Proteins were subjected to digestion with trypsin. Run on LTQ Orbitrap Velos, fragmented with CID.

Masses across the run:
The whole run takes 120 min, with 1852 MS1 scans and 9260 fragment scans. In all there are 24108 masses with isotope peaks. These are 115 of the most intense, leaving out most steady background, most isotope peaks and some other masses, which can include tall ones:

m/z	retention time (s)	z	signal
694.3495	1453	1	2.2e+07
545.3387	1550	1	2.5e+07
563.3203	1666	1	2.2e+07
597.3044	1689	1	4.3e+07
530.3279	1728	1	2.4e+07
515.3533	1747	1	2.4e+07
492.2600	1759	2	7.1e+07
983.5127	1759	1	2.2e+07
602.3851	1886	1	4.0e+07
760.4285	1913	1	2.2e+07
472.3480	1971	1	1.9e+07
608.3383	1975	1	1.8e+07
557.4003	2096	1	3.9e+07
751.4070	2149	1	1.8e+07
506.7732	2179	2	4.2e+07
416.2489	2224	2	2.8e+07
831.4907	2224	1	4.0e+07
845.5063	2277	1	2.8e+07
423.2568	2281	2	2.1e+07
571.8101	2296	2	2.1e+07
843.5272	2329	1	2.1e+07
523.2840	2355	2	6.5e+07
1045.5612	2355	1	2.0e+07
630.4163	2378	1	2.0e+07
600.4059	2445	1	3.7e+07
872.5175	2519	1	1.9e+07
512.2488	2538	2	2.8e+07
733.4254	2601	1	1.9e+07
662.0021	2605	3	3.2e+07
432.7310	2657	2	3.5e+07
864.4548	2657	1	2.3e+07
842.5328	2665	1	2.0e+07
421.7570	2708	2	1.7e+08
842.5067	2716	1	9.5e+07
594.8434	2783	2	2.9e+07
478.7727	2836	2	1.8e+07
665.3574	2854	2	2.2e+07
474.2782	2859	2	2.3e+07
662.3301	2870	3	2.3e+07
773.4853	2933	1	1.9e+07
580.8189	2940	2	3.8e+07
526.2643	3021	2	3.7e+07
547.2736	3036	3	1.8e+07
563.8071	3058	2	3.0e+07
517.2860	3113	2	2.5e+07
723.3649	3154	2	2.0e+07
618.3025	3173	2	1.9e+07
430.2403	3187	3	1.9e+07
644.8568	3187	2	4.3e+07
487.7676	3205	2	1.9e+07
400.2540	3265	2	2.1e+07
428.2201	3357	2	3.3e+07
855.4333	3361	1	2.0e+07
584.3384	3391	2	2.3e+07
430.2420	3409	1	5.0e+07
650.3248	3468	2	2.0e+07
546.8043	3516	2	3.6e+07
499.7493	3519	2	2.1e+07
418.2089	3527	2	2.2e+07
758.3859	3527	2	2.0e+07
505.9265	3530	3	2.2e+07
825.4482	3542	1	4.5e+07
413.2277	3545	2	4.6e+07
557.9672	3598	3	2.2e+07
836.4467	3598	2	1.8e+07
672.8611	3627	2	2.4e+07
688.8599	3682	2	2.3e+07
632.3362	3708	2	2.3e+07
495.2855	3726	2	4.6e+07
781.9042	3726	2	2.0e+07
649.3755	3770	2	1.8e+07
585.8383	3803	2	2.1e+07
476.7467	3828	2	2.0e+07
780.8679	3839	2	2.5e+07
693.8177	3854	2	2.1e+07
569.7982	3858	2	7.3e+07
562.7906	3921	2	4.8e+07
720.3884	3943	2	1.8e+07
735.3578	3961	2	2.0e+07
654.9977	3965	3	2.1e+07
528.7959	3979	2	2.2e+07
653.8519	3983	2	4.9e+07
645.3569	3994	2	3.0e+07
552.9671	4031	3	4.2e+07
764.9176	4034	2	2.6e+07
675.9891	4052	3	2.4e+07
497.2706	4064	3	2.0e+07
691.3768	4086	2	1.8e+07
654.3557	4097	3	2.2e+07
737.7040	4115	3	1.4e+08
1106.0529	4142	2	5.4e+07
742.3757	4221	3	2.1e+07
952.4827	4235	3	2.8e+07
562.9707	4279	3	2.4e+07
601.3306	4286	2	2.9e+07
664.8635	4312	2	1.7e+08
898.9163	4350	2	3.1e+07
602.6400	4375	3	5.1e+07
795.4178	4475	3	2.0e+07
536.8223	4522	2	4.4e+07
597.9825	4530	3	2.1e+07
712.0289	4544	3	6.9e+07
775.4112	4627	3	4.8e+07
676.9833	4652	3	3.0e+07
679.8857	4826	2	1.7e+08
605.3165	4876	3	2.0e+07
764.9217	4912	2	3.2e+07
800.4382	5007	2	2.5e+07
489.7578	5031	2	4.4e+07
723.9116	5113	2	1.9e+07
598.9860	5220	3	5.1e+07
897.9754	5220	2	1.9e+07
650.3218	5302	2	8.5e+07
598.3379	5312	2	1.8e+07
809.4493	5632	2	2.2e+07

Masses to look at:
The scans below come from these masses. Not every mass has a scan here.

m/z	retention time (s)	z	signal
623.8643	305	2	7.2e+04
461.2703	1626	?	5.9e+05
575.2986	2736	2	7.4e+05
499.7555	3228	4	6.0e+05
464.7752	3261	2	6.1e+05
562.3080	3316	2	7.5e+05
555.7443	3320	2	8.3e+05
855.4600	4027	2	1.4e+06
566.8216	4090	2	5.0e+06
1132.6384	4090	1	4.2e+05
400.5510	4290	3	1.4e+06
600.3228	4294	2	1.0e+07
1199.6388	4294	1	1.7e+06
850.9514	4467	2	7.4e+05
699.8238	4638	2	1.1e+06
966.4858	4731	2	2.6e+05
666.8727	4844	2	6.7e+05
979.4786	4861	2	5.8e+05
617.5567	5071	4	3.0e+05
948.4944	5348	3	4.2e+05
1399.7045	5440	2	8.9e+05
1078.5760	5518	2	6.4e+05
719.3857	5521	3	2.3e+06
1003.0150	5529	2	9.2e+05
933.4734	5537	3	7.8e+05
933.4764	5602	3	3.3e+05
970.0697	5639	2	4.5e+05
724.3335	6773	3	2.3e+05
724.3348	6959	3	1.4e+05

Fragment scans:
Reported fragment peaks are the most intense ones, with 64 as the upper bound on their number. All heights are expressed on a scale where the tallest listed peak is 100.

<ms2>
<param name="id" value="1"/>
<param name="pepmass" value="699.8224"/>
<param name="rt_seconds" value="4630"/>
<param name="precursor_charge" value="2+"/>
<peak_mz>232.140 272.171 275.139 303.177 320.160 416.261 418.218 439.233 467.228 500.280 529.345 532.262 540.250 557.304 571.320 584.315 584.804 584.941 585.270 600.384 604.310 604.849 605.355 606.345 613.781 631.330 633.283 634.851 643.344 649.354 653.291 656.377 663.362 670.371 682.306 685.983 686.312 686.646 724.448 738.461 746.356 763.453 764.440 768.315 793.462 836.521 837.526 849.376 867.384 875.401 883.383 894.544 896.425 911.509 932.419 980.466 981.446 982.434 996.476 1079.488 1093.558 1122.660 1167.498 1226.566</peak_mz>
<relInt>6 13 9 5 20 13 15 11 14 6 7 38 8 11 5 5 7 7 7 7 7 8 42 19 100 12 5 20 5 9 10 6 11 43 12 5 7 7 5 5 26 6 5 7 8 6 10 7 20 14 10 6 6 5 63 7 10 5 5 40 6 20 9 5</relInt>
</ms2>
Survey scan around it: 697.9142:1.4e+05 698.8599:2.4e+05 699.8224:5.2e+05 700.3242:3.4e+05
Top candidate: TAFFGEDVNWGR - 99%
Annotated peaks: 232.140 y2 | 320.160 b3 | 418.218 y3 | 439.233 a4 | 467.228 b4 | 532.262 y4 | 540.250 y9^2+ | 613.781 y10^2+ | 631.330 y5 | 653.291 b6 | 746.356 y6 | 768.315 b7 | 849.376 b8-H2O | 867.384 b8 | 875.401 y7 | 932.419 y8 | 1079.488 y9 | 1167.498 b10 | 1226.566 y10

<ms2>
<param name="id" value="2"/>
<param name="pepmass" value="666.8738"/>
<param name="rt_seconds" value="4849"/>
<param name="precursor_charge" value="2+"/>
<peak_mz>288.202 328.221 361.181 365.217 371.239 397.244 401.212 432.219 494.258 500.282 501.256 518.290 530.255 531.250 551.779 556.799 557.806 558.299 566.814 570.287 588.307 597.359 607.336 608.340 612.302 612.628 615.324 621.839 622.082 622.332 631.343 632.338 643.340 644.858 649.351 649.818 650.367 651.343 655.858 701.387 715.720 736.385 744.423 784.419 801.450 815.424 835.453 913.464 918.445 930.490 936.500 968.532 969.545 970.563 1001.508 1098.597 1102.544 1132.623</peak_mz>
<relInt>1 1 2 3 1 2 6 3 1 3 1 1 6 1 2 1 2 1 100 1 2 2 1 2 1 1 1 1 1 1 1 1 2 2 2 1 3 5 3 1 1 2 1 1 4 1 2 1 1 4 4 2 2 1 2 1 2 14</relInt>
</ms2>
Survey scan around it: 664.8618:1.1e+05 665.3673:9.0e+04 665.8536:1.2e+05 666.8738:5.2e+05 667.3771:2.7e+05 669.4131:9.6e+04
Top candidate: VTPVTVEELFAK - 99%
Annotated peaks: 365.217 y3 | 397.244 b4 | 518.290 y9^2+ | 557.806 y10-H2O^2+ | 558.299 y10-NH3^2+ | 566.814 y10^2+ | 597.359 b6 | 736.385 y6 | 835.453 y7 | 936.500 y8 | 968.532 b9 | 1132.623 y10

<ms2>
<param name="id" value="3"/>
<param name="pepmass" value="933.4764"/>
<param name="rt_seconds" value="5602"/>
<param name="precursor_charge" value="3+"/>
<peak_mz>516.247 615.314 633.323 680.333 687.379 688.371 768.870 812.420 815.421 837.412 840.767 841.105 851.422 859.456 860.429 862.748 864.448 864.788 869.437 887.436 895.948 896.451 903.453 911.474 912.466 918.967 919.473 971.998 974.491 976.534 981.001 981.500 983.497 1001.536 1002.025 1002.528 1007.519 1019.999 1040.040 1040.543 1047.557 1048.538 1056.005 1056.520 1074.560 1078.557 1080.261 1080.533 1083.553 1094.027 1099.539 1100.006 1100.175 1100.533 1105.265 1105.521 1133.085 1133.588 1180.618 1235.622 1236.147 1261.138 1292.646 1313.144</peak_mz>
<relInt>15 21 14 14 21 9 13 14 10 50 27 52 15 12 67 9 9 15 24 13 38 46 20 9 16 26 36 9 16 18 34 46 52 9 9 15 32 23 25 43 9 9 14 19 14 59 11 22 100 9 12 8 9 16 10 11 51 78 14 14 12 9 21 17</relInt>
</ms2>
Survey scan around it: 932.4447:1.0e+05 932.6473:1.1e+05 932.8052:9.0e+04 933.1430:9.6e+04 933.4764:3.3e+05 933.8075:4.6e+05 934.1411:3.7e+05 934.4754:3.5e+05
Top candidate: TLDGFVSIEVNPLLAHETEASISEAR - 90%
Annotated peaks: 516.247 b5-H2O | 615.314 b6-H2O | 633.323 b6 | 812.420 y15^2+ | 815.421 b8-H2O | 860.429 y16-H2O^2+ | 869.437 y16^2+ | 918.967 y17^2+ | 919.473 y17^2+ isotope | 974.491 y18-H2O^2+ | 983.497 y18^2+ | 1040.040 y19^2+ | 1040.543 y19^2+ isotope | 1083.553 y20^2+ | 1133.085 y21^2+ | 1133.588 y21^2+ isotope | 1292.646 y24^2+

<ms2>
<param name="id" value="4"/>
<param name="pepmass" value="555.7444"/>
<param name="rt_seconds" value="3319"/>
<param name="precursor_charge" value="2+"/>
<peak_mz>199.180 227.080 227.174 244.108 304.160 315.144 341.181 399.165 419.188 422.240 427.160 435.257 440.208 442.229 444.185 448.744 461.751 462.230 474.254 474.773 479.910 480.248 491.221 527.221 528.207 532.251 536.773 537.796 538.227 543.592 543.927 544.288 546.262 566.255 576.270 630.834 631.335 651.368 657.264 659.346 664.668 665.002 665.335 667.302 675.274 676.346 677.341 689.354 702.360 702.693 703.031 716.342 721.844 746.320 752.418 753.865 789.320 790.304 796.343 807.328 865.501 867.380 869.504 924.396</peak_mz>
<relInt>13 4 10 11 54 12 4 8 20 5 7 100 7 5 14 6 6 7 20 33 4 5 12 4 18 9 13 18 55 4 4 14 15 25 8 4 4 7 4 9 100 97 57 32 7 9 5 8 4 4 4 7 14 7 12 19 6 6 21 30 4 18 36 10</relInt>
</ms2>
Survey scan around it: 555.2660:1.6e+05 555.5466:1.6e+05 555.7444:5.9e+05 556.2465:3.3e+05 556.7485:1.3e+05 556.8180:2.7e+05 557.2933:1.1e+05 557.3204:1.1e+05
Top candidate: WGAQ[Deamidated]TFDER - 99%
Annotated peaks: 244.108 b2 | 304.160 y2 | 315.144 b3 | 419.188 y3 | 427.160 b4-NH3 | 444.185 b4 | 527.221 b5-H2O | 528.207 b5-NH3 | 566.255 y4 | 667.302 y5 | 675.274 b6-NH3 | 789.320 b7-H2O | 790.304 b7-NH3 | 796.343 y6 | 807.328 b7 | 867.380 y7 | 924.396 y8

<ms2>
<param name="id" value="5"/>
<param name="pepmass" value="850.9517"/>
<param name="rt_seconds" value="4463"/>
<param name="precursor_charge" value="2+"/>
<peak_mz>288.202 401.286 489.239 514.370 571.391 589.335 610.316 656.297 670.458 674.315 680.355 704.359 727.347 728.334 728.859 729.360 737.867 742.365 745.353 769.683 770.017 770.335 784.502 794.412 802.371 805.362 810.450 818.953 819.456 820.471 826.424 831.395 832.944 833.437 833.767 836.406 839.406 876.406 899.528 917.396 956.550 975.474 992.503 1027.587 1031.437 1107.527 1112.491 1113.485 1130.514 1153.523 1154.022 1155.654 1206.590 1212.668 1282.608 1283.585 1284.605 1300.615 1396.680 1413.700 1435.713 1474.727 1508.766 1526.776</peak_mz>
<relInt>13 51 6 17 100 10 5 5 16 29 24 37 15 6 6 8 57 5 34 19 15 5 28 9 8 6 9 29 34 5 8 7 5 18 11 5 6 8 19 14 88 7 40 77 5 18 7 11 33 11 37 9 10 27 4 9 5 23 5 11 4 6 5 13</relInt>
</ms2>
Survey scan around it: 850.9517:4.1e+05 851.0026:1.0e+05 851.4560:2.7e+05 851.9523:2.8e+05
Top candidate: ILDM[Oxidation]GQAGDNVGLLLR - 99%
Annotated peaks: 288.202 y2 | 401.286 y3 | 489.239 b4 | 514.370 y4 | 571.391 y5 | 610.316 b6-CH4SO | 670.458 y6 | 674.315 b6 | 680.355 y13^2+ | 727.347 b7-H2O | 728.859 y14-H2O^2+ | 729.360 y14-NH3^2+ | 737.867 y14^2+ | 745.353 b7 | 784.502 y7 | 794.412 y15^2+ | 802.371 b8 | 818.953 precursor-CH4SO^2+ | 819.456 precursor-CH4SO^2+ isotope | 899.528 y8 | 917.396 b9 | 956.550 y9 | 1027.587 y10 | 1031.437 b10 | 1112.491 b11-H2O | 1113.485 b11-NH3 | 1130.514 b11 | 1155.654 y11 | 1212.668 y12 | 1282.608 b13-H2O | 1283.585 b13-NH3 | 1300.615 b13 | 1396.680 b14-NH3 | 1413.700 b14 | 1474.727 y14 | 1508.766 b15-H2O | 1526.776 b15

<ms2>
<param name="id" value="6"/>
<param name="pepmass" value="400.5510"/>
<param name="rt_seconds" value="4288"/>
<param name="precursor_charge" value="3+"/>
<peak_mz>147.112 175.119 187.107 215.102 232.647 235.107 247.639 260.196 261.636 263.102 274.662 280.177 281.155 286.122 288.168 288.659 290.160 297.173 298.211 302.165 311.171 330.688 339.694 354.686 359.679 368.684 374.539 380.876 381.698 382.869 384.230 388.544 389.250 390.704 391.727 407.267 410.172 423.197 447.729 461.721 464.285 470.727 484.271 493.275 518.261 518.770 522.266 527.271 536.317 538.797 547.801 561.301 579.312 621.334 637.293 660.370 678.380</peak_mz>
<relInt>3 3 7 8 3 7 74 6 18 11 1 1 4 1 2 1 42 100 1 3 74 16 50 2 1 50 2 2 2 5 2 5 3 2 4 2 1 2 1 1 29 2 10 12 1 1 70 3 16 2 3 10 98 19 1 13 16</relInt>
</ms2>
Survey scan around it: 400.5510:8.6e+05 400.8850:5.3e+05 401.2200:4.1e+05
Top candidate: DVHAVVDGFLK - 99%
Annotated peaks: 147.112 y1 | 187.107 a2 | 215.102 b2 | 232.647 y4^2+ | 260.196 y2 | 261.636 b5^2+ | 281.155 y5-H2O^2+ | 290.160 y5^2+ | 302.165 b6-H2O^2+ | 311.171 b6^2+ | 330.688 y6-H2O^2+ | 339.694 y6^2+ | 359.679 b7-H2O^2+ | 368.684 b7^2+ | 407.267 y3 | 423.197 b4 | 461.721 b9-H2O^2+ | 464.285 y4 | 470.727 b9^2+ | 484.271 y9-H2O^2+ | 493.275 y9^2+ | 518.261 b10-H2O^2+ | 522.266 b5 | 527.271 b10^2+ | 561.301 y5-H2O | 579.312 y5 | 621.334 b6 | 660.370 y6-H2O | 678.380 y6

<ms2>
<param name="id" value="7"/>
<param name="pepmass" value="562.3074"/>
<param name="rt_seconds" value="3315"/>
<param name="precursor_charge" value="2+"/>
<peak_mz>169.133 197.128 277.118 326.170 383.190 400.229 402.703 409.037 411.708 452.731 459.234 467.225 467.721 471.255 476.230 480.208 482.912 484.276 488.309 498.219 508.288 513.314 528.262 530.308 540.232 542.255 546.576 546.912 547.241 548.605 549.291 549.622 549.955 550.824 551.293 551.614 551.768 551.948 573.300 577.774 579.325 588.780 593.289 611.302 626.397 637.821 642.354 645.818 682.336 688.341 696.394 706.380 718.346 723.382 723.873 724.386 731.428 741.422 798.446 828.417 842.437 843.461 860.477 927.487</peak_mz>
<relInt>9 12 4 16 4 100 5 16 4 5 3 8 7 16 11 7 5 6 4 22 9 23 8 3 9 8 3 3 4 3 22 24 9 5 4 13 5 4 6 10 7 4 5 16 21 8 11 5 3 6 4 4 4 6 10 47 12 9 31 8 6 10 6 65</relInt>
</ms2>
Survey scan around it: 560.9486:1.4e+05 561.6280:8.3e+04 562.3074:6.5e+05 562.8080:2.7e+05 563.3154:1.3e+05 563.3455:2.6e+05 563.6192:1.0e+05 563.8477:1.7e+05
Top candidate: PVEGDLIPGAR - 99%
Annotated peaks: 169.133 a2 | 197.128 b2 | 326.170 b3 | 383.190 b4 | 400.229 y4 | 480.208 b5-H2O | 498.219 b5 | 513.314 y5 | 593.289 b6-H2O | 611.302 b6 | 626.397 y6 | 696.394 a7 | 706.380 b7-H2O | 724.386 b7 | 741.422 y7 | 798.446 y8 | 927.487 y9

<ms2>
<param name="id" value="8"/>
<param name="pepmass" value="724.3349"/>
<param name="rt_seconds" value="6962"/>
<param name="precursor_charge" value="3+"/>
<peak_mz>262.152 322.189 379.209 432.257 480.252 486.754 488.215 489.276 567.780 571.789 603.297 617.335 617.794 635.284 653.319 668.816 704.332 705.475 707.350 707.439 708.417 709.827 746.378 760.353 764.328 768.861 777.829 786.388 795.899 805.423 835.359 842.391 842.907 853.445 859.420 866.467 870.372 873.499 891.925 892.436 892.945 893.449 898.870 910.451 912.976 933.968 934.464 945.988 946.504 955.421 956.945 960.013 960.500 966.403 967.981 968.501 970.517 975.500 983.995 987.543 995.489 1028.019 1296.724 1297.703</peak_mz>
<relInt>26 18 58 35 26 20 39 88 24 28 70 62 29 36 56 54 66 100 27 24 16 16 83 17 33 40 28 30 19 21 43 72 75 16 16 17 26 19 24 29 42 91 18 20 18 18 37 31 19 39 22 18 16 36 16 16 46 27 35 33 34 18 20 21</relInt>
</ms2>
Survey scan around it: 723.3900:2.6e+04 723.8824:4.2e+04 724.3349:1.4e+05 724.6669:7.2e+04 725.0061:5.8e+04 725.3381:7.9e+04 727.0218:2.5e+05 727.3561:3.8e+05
Top candidate: GAMEVFQ[Deamidated]AMAM[Oxidation]QLEQGGLSR - 98%
Annotated peaks: 262.152 y2 | 432.257 y4 | 488.215 b5 | 489.276 y5 | 567.780 y10^2+ | 603.297 y11^2+ | 617.335 y6 | 635.284 b6 | 668.816 y12^2+ | 704.332 y13^2+ | 746.378 y7 | 760.353 y14-NH3^2+ | 764.328 b7 | 768.861 y14^2+ | 835.359 b8 | 842.391 y15^2+ | 891.925 y16^2+ | 966.403 b9

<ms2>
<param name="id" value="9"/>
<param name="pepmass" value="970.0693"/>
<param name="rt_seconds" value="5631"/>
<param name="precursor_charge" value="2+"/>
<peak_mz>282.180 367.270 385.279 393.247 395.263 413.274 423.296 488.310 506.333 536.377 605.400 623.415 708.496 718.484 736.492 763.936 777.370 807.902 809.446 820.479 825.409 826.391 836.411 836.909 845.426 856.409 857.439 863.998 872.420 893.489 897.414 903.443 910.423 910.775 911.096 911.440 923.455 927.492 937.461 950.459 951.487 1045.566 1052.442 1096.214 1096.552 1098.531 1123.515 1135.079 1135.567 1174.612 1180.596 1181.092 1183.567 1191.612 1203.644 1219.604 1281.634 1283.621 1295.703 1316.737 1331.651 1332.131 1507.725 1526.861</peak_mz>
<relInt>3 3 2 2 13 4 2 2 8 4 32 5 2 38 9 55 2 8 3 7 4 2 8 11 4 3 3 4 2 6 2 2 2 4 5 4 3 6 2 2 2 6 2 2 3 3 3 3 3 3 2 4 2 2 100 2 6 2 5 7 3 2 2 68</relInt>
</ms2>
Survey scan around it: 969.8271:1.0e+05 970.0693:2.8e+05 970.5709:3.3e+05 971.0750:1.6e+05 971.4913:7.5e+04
Top candidate: VLSIPLLPESSTTLLVEK - 90%
Annotated peaks: 282.180 b3-H2O | 385.279 a4 | 395.263 b4-H2O | 413.274 b4 | 488.310 y4 | 605.400 b6-H2O | 623.415 b6 | 708.496 a7 | 718.484 b7-H2O | 736.492 b7 | 763.936 y14^2+ | 820.479 y15^2+ | 863.998 y16^2+ | 1203.644 y11 | 1316.737 y12 | 1526.861 y14

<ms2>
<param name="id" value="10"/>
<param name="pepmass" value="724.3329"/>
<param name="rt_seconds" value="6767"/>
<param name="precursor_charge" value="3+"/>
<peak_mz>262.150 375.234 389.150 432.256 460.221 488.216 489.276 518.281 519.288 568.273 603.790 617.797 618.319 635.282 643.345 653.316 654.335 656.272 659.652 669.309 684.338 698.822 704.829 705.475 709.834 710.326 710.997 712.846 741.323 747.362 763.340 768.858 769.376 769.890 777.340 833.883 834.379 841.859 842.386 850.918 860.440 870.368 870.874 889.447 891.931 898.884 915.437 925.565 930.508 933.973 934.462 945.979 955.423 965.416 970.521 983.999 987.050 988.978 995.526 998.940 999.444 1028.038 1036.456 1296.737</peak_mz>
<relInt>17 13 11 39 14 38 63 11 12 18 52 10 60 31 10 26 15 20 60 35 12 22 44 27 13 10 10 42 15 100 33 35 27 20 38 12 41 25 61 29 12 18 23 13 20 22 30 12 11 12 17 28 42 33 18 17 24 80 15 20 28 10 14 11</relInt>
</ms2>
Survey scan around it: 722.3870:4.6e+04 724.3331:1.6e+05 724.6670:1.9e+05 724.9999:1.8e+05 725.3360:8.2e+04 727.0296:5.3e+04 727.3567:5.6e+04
The same precursor as scan 8, but 3 min earlier. A modification may sit on another residue here, which would move the fragments between the two sites. The peaks in common include scan 8's b5, b6, y2, y4, y5, y14^2+, y15^2+ and y16^2+.
Top candidate: GAMEVFQAMAM[Oxidation]QLEQ[Deamidated]GGLSR - 99%
Annotated peaks: 262.150 y2 | 375.234 y3 | 389.150 b4 | 432.256 y4 | 460.221 a5 | 488.216 b5 | 489.276 y5 | 568.273 y10^2+ | 603.790 y11^2+ | 618.319 y6 | 635.282 b6 | 669.309 y12^2+ | 704.829 y13^2+ | 747.362 y7 | 763.340 b7 | 768.858 y14^2+ | 833.883 y15-NH3^2+ | 834.379 b8 | 842.386 y15^2+ | 860.440 y8 | 891.931 y16^2+ | 965.416 b9 | 1036.456 b10

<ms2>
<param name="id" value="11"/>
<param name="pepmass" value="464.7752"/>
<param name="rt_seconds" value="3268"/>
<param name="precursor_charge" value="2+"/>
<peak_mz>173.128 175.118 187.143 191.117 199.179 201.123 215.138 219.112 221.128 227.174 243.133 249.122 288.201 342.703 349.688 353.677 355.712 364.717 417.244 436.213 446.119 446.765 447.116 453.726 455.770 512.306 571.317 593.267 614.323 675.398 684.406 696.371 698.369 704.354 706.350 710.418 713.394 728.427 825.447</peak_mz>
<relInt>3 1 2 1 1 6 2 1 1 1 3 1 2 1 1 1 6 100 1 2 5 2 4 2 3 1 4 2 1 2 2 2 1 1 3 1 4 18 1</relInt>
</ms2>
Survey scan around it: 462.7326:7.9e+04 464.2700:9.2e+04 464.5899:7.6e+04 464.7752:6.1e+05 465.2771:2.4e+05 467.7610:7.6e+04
Top candidate: LSPTLEIR - 95%
Annotated peaks: 173.128 a2 | 175.118 y1 | 187.143 internal-TL-CO | 201.123 b2 | 215.138 internal-TL | 243.133 internal-LE | 288.201 y2 | 355.712 y6-H2O^2+ | 364.717 y6^2+ | 417.244 y3 | 455.770 precursor-H2O^2+ | 512.306 b5 | 710.418 y6-H2O | 728.427 y6

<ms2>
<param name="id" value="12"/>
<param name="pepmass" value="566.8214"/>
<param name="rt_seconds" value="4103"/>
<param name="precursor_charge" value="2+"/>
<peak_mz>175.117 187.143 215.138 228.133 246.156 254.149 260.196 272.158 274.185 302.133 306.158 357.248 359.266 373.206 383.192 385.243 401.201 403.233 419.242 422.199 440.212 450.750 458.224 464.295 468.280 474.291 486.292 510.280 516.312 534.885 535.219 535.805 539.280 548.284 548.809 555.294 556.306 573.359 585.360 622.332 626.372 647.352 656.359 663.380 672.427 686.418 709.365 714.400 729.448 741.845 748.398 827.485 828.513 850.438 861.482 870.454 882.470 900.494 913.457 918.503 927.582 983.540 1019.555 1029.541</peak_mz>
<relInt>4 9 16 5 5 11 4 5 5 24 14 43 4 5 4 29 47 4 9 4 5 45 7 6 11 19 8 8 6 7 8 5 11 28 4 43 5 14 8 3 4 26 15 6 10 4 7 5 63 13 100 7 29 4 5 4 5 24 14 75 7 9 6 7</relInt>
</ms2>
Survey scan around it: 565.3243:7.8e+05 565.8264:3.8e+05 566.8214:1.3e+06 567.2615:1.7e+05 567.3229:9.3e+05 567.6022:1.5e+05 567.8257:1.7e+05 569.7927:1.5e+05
Top candidate: ITGITVELMR - 99%
Annotated peaks: 175.117 y1 | 187.143 a2 | 215.138 b2 | 254.149 b3-H2O | 272.158 b3 | 306.158 y2 | 357.248 a4 | 373.206 internal-TGIT | 385.243 b4 | 419.242 y3 | 450.750 y8-H2O^2+ | 468.280 b5-H2O | 486.292 b5 | 510.280 y9^2+ | 548.284 y4 | 585.360 b6 | 647.352 y5 | 714.400 b7 | 748.398 y6 | 827.485 b8 | 861.482 y7 | 900.494 y8-H2O | 918.503 y8 | 1019.555 y9

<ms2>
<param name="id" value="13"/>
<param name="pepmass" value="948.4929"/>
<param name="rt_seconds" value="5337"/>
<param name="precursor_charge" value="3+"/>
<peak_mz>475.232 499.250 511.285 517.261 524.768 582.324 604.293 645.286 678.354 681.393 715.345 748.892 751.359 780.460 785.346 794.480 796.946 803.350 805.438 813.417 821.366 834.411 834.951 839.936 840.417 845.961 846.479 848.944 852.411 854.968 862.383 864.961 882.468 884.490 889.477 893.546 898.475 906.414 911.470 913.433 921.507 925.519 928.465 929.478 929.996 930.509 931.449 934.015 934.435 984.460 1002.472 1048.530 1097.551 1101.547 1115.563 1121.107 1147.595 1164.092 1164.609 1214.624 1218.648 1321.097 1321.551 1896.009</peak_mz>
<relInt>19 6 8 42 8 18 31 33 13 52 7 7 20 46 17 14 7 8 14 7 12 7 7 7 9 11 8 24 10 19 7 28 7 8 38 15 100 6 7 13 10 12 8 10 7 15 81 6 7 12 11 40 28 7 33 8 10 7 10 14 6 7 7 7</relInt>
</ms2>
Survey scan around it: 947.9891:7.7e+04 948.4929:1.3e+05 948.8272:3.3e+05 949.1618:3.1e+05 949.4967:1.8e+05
Top candidate: WTIETEEILPGKVEAVVPTFSPDGTK - 90%
Annotated peaks: 475.232 y9^2+ | 499.250 y5-H2O | 511.285 internal-PGKVE | 517.261 y5 | 524.768 y10^2+ | 582.324 internal-PGKVEA | 604.293 y6 | 645.286 internal-PTFSPD | 748.892 b13^2+ | 751.359 y7 | 813.417 b14^2+ | 834.411 y8-H2O | 839.936 b15-H2O^2+ | 840.417 b15-NH3^2+ | 848.944 b15^2+ | 852.411 y8 | 864.961 y17^2+ | 889.477 b16-H2O^2+ | 898.475 b16^2+ | 921.507 y18^2+ | 931.449 y9-H2O | 984.460 b8-H2O | 1002.472 b8 | 1048.530 y10 | 1097.551 b9-H2O | 1115.563 b9 | 1147.595 y11 | 1164.092 b21^2+ | 1218.648 y12

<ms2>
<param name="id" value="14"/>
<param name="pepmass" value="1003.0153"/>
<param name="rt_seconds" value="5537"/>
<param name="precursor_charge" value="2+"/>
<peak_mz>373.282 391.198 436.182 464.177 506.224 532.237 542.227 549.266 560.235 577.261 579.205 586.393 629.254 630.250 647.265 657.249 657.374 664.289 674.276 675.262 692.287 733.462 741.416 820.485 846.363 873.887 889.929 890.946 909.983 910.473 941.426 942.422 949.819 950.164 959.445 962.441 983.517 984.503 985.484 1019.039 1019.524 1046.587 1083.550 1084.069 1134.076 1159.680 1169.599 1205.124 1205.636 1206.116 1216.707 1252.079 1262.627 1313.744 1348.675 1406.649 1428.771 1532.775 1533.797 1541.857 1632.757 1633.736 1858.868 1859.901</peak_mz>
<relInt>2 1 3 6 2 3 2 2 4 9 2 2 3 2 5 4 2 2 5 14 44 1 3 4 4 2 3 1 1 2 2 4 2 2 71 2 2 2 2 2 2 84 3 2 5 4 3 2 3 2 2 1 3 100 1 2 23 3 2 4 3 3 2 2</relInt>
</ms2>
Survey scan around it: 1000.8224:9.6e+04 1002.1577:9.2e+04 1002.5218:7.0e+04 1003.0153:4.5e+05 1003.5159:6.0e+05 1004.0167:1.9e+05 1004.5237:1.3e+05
Top candidate: GENYLDPGLPESFNVLIK - 99%
Annotated peaks: 373.282 y3 | 391.198 internal-NYL | 436.182 a4 | 464.177 b4 | 506.224 internal-NYLD | 549.266 a5 | 560.235 b5-NH3 | 577.261 b5 | 586.393 y5 | 657.374 y12^2+ | 664.289 a6 | 674.276 b6-H2O | 675.262 b6-NH3 | 692.287 b6 | 733.462 y6 | 820.485 y7 | 846.363 b8 | 909.983 y16^2+ | 941.426 b9-H2O | 942.422 b9-NH3 | 959.445 b9 | 1046.587 y9 | 1159.680 y10 | 1313.744 y12 | 1428.771 y13 | 1541.857 y14 | 1632.757 b15

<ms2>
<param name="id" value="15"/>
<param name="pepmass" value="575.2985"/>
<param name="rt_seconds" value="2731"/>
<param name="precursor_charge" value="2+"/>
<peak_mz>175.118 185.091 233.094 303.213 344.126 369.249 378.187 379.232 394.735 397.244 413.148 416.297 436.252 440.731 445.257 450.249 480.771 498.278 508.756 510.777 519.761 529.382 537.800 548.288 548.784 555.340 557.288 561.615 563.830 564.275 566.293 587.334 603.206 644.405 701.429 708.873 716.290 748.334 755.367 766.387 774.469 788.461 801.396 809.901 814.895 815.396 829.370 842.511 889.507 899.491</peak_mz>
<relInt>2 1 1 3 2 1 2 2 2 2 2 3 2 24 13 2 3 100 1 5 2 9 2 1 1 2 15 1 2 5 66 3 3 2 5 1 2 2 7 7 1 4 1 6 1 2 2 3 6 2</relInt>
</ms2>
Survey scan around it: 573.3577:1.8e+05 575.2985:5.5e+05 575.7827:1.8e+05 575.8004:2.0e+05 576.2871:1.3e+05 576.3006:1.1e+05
Top candidate: EMTSGN[Deamidated]LLKR - 99%
Annotated peaks: 175.118 y1 | 233.094 a2 | 303.213 y2 | 344.126 b3-H2O | 394.735 y7^2+ | 416.297 y3 | 436.252 y8-H2O^2+ | 445.257 y8^2+ | 510.777 y9^2+ | 529.382 y4 | 566.293 precursor-H2O^2+ | 603.206 b6-H2O | 644.405 y5 | 701.429 y6 | 716.290 b7-H2O | 788.461 y7 | 829.370 b8-H2O | 889.507 y8

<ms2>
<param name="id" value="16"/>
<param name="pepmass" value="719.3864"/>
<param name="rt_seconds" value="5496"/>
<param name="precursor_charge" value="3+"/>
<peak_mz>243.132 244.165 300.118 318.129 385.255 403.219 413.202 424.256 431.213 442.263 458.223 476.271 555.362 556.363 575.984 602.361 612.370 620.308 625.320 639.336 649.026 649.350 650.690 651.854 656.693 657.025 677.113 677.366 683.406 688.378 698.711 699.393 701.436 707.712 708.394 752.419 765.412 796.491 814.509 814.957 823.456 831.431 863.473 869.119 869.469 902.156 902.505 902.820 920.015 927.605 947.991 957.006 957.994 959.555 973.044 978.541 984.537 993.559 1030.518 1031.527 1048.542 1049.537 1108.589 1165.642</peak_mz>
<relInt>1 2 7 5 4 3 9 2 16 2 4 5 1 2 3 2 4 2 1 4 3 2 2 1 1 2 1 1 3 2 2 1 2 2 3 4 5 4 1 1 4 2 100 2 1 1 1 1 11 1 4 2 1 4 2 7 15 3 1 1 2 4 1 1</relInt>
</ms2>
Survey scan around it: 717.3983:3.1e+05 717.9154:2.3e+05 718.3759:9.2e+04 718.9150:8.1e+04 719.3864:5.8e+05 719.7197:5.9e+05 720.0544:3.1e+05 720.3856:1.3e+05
Top candidate: STELPVPVFDTLAEAVKDPK - 90%
Annotated peaks: 243.132 internal-EL | 244.165 y2 | 300.118 b3-H2O | 318.129 b3 | 403.219 a4 | 413.202 b4-H2O | 431.213 b4 | 656.693 y18^3+ | 657.025 y18^3+ isotope | 765.412 y14^2+ | 823.456 b8 | 863.473 y16^2+ | 920.015 y17^2+ | 947.991 b18-H2O^2+ | 957.006 b18^2+ | 984.537 y18^2+

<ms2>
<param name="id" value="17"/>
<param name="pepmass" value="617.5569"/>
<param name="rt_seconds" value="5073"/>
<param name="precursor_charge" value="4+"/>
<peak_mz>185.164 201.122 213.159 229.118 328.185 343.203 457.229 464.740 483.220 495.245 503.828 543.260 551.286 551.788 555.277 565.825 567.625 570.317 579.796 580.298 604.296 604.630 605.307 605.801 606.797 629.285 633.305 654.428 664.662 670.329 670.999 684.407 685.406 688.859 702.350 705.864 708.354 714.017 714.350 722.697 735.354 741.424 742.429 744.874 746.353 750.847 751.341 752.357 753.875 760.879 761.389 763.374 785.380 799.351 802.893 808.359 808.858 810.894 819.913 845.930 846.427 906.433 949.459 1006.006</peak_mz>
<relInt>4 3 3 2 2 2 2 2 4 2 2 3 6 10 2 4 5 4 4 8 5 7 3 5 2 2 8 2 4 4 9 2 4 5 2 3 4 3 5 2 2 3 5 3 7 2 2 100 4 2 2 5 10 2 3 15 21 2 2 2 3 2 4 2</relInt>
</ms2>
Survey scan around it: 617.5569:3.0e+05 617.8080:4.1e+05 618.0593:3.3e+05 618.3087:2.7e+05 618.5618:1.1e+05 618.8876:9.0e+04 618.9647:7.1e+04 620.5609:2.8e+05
Top candidate: IVDELSGDLDSLTAMRDDFARK - 99%
Annotated peaks: 185.164 a2 | 201.122 internal-LS | 213.159 b2 | 229.118 internal-DL | 328.185 b3 | 457.229 b4 | 555.277 y9^2+ | 570.317 b5 | 604.296 y16^3+ | 604.630 y16^3+ isotope | 605.801 y10^2+ | 633.305 y17^3+ | 670.999 y18^3+ | 705.864 y12^2+ | 714.017 y19^3+ | 714.350 y19^3+ isotope | 752.357 y20^3+ | 763.374 y13^2+ | 785.380 y21^3+ | 819.913 y14^2+ | 949.459 y17^2+ | 1006.006 y18^2+

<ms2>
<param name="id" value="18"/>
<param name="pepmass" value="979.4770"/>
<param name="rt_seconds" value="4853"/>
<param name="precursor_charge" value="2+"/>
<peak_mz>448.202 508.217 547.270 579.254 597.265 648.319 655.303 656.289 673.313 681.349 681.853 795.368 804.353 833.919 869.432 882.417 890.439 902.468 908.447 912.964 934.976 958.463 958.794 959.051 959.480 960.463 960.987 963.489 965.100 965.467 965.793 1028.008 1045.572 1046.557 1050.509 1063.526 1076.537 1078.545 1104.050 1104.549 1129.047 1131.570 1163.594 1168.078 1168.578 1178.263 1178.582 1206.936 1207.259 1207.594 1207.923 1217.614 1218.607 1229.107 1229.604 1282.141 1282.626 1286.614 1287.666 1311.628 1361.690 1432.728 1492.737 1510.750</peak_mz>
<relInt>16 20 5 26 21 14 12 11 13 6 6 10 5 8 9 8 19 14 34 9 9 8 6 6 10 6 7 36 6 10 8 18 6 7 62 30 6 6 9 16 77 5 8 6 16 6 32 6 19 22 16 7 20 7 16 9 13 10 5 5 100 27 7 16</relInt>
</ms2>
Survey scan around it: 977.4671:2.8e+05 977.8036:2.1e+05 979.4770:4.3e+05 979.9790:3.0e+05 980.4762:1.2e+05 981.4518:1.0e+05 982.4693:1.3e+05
Top candidate: GYASFAPTLPASFTVGKED - 99%
Annotated peaks: 448.202 y4 | 508.217 b5-H2O | 547.270 y5 | 579.254 b6-H2O | 597.265 b6 | 648.319 y6 | 681.349 y13^2+ | 681.853 y13^2+ isotope | 795.368 b8 | 833.919 y16^2+ | 869.432 y17^2+ | 882.417 y8 | 890.439 b9-H2O | 908.447 b9 | 912.964 b18^2+ | 1050.509 y10 | 1076.537 b11 | 1361.690 y13 | 1432.728 y14 | 1492.737 b15-H2O | 1510.750 b15

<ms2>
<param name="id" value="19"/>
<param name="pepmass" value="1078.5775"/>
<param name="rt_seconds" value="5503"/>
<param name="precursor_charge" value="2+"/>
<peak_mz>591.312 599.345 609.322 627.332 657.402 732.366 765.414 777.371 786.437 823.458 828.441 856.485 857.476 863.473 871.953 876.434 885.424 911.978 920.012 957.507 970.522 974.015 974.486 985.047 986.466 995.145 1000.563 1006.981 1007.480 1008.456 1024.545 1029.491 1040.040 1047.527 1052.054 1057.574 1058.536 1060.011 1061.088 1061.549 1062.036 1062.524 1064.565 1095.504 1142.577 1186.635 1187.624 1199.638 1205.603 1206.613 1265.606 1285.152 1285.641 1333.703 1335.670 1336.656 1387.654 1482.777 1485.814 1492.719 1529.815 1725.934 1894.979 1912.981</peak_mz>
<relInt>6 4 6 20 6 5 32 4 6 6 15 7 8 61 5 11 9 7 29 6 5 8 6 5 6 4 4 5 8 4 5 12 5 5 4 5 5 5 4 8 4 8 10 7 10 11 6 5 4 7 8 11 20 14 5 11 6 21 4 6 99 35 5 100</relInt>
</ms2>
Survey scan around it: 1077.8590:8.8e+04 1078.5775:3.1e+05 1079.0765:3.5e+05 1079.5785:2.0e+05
The same neutral mass as scan 16, in a different charge state and at about the same time. Shared peaks include that scan's b8, y14^2+, y16^2+ and y17^2+.
Top candidate: STELPVPVFDTLAEAVKDPK - 90%
Annotated peaks: 609.322 b6-H2O | 627.332 b6 | 657.402 y6 | 765.414 y14^2+ | 786.437 y7 | 823.458 b8 | 857.476 y8 | 863.473 y16^2+ | 920.012 y17^2+ | 970.522 b9 | 1186.635 y11 | 1333.703 y12 | 1529.815 y14 | 1725.934 y16 | 1894.979 b18-H2O | 1912.981 b18

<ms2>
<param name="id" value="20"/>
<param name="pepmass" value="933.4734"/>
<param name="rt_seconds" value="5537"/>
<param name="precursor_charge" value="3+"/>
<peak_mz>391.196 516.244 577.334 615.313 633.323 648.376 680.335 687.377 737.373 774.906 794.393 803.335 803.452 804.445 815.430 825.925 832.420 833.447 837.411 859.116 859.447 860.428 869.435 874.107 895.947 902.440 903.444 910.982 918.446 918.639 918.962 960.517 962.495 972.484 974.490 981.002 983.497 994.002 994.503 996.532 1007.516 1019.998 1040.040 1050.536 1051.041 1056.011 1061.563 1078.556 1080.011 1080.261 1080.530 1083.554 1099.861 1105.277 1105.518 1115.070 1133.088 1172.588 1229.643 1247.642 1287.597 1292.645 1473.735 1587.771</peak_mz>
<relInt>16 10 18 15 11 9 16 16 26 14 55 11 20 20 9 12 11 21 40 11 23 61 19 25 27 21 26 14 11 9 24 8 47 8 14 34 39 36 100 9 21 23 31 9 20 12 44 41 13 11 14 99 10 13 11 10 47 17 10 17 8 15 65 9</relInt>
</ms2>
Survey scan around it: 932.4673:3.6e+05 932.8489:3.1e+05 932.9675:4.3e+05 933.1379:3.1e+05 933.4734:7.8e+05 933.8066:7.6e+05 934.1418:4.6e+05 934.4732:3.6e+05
Same precursor as scan 3. Recurring here: scan 3's b6, y16^2+, y18^2+, y19^2+, y20^2+, y21^2+ and y24^2+.
Top candidate: TLDGFVSIEVNPLLAHETEASISEAR - 90%
Annotated peaks: 391.196 internal-GFVS | 516.244 b5-H2O | 615.313 b6-H2O | 633.323 b6 | 815.430 b8-H2O | 833.447 b8 | 860.428 y16-H2O^2+ | 869.435 y16^2+ | 974.490 y18-H2O^2+ | 983.497 y18^2+ | 1040.040 y19^2+ | 1083.554 y20^2+ | 1133.088 y21^2+ | 1292.645 y24^2+

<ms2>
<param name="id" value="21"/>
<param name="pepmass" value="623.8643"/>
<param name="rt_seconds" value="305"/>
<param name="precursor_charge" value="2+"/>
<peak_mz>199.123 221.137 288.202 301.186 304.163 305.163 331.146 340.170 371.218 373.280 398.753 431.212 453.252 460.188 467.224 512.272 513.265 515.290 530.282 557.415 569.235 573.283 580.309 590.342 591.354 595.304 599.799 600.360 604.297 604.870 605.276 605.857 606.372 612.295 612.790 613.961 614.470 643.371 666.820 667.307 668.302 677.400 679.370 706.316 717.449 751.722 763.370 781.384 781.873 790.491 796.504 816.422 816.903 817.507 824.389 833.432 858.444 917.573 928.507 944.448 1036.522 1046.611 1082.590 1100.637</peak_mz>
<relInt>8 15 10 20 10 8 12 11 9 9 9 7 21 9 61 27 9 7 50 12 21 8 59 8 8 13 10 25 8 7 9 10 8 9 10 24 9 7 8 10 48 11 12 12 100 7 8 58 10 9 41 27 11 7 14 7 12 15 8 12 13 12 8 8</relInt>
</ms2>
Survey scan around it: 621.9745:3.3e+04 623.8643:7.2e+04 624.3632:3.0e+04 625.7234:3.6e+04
Top candidate: ISETVTGSVLLK - 80% or other - 20%
Annotated peaks: 373.280 y3 | 431.212 b4 | 512.272 b5-H2O | 515.290 y10-NH3^2+ | 530.282 b5 | 717.449 y7 | 917.573 y9 | 1046.611 y10 | 1082.590 b11-H2O | 1100.637 b11

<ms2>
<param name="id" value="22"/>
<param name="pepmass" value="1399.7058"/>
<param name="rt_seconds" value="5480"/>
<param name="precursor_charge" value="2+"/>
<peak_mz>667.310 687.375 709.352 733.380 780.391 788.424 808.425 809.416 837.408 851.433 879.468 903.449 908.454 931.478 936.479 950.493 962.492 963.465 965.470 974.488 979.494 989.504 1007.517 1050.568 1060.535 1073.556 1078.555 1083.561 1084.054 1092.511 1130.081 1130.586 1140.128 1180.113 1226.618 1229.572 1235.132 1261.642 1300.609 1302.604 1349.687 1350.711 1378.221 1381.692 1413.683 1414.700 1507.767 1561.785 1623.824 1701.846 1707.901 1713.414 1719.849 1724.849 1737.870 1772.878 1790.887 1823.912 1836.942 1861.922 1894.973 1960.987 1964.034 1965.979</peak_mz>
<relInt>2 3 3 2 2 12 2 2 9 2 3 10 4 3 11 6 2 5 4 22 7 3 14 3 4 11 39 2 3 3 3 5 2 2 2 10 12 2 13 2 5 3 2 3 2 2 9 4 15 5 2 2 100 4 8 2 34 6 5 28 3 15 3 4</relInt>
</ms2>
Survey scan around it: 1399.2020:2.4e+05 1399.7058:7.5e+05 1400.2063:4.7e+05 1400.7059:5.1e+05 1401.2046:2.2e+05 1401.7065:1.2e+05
Top candidate: TLDGFVSIEVNPLLAHETEASISEAR - 90%
Annotated peaks: 733.380 y7 | 962.492 b9 | 963.465 y9 | 974.488 y18-H2O^2+ | 1060.535 b20-NH3^2+ | 1083.561 y20^2+ | 1084.054 y20^2+ isotope | 1092.511 y10 | 1226.618 y23-NH3^2+ | 1229.572 y11 | 1235.132 y23^2+ | 1300.609 y12 | 1413.683 y13 | 1623.824 y15 | 1719.849 y16-H2O | 1737.870 y16 | 1836.942 y17 | 1965.979 y18
Probably mixed in: FEYVQGIVAAPDGTLYVADTGNDLIR (2+), giving 667.310 b5 | 687.375 y6 | 788.424 y7 | 837.408 b7 | 903.449 y8 | 936.479 b8 | 1007.517 b9 | 1073.556 y10 | 1078.555 b10 | 1507.767 y14 | 1561.785 b15 | 1724.849 b16 | 1790.887 y17 | 1823.912 b17 | 1861.922 y18 | 1960.987 y19

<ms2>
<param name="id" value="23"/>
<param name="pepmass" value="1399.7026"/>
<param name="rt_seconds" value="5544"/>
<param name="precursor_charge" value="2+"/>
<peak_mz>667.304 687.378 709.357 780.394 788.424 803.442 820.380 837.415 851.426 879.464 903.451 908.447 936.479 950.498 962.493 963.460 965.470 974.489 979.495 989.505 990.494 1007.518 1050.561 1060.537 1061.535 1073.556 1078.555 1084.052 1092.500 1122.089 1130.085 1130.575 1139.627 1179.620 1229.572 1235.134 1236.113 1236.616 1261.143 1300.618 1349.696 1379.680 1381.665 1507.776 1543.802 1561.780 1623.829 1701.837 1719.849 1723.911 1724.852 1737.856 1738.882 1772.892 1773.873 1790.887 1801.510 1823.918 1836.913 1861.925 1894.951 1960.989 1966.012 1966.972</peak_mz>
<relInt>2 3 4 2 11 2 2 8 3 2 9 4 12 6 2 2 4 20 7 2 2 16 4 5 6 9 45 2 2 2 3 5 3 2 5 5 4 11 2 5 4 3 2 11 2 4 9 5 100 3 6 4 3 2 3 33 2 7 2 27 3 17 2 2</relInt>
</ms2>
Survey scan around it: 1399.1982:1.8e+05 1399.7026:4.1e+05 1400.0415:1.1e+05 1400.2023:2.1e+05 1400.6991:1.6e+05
Top candidate: FEYVQGIVAAPDGTLYVADTGNDLIR as its M+1 isotope - 90%
Annotated peaks: 667.304 b5 | 687.378 y6 | 788.424 y7 | 820.380 b7-NH3 | 837.415 b7 | 851.426 y16-H2O^2+ | 903.451 y8 | 936.479 b8 | 974.489 y9 | 989.505 b9-H2O | 990.494 b9-NH3 | 1007.518 b9 | 1050.561 a10 | 1060.537 b10-H2O | 1061.535 b10-NH3 | 1073.556 y10 | 1078.555 b10 | 1130.085 y22^2+ | 1179.620 y23^2+ | 1236.616 y11 | 1261.143 y24^2+ | 1349.696 y12 | 1507.776 y14 | 1561.780 b15 | 1701.837 y16-H2O | 1719.849 y16 | 1724.852 b16 | 1772.892 y17-H2O | 1773.873 y17-NH3 | 1790.887 y17 | 1823.918 b17 | 1861.925 y18 | 1894.951 b18 | 1960.989 y19

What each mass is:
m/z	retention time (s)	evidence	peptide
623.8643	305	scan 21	ISETVTGSVLLK (uncertain)
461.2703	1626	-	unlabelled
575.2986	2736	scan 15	EMTSGN[Deamidated]LLKR
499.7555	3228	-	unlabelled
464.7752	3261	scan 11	LSPTLEIR
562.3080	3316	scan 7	PVEGDLIPGAR
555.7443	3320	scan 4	WGAQ[Deamidated]TFDER
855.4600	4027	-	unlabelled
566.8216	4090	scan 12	ITGITVELMR
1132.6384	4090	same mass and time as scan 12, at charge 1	ITGITVELMR
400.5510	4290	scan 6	DVHAVVDGFLK
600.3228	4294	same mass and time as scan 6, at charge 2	DVHAVVDGFLK
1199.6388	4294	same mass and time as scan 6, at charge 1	DVHAVVDGFLK
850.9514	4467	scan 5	ILDM[Oxidation]GQAGDNVGLLLR
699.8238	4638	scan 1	TAFFGEDVNWGR
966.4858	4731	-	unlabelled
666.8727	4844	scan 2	VTPVTVEELFAK
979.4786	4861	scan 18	GYASFAPTLPASFTVGKED
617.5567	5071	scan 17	IVDELSGDLDSLTAMRDDFARK
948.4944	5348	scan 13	WTIETEEILPGKVEAVVPTFSPDGTK
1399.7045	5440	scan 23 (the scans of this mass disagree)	FEYVQGIVAAPDGTLYVADTGNDLIR as its M+1 isotope
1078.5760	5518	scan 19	STELPVPVFDTLAEAVKDPK
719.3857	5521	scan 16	STELPVPVFDTLAEAVKDPK
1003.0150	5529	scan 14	GENYLDPGLPESFNVLIK
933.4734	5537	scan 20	TLDGFVSIEVNPLLAHETEASISEAR
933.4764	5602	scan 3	TLDGFVSIEVNPLLAHETEASISEAR
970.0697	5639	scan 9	VLSIPLLPESSTTLLVEK
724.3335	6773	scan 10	GAMEVFQAMAM[Oxidation]QLEQ[Deamidated]GGLSR
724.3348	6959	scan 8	GAMEVFQ[Deamidated]AMAM[Oxidation]QLEQGGLSR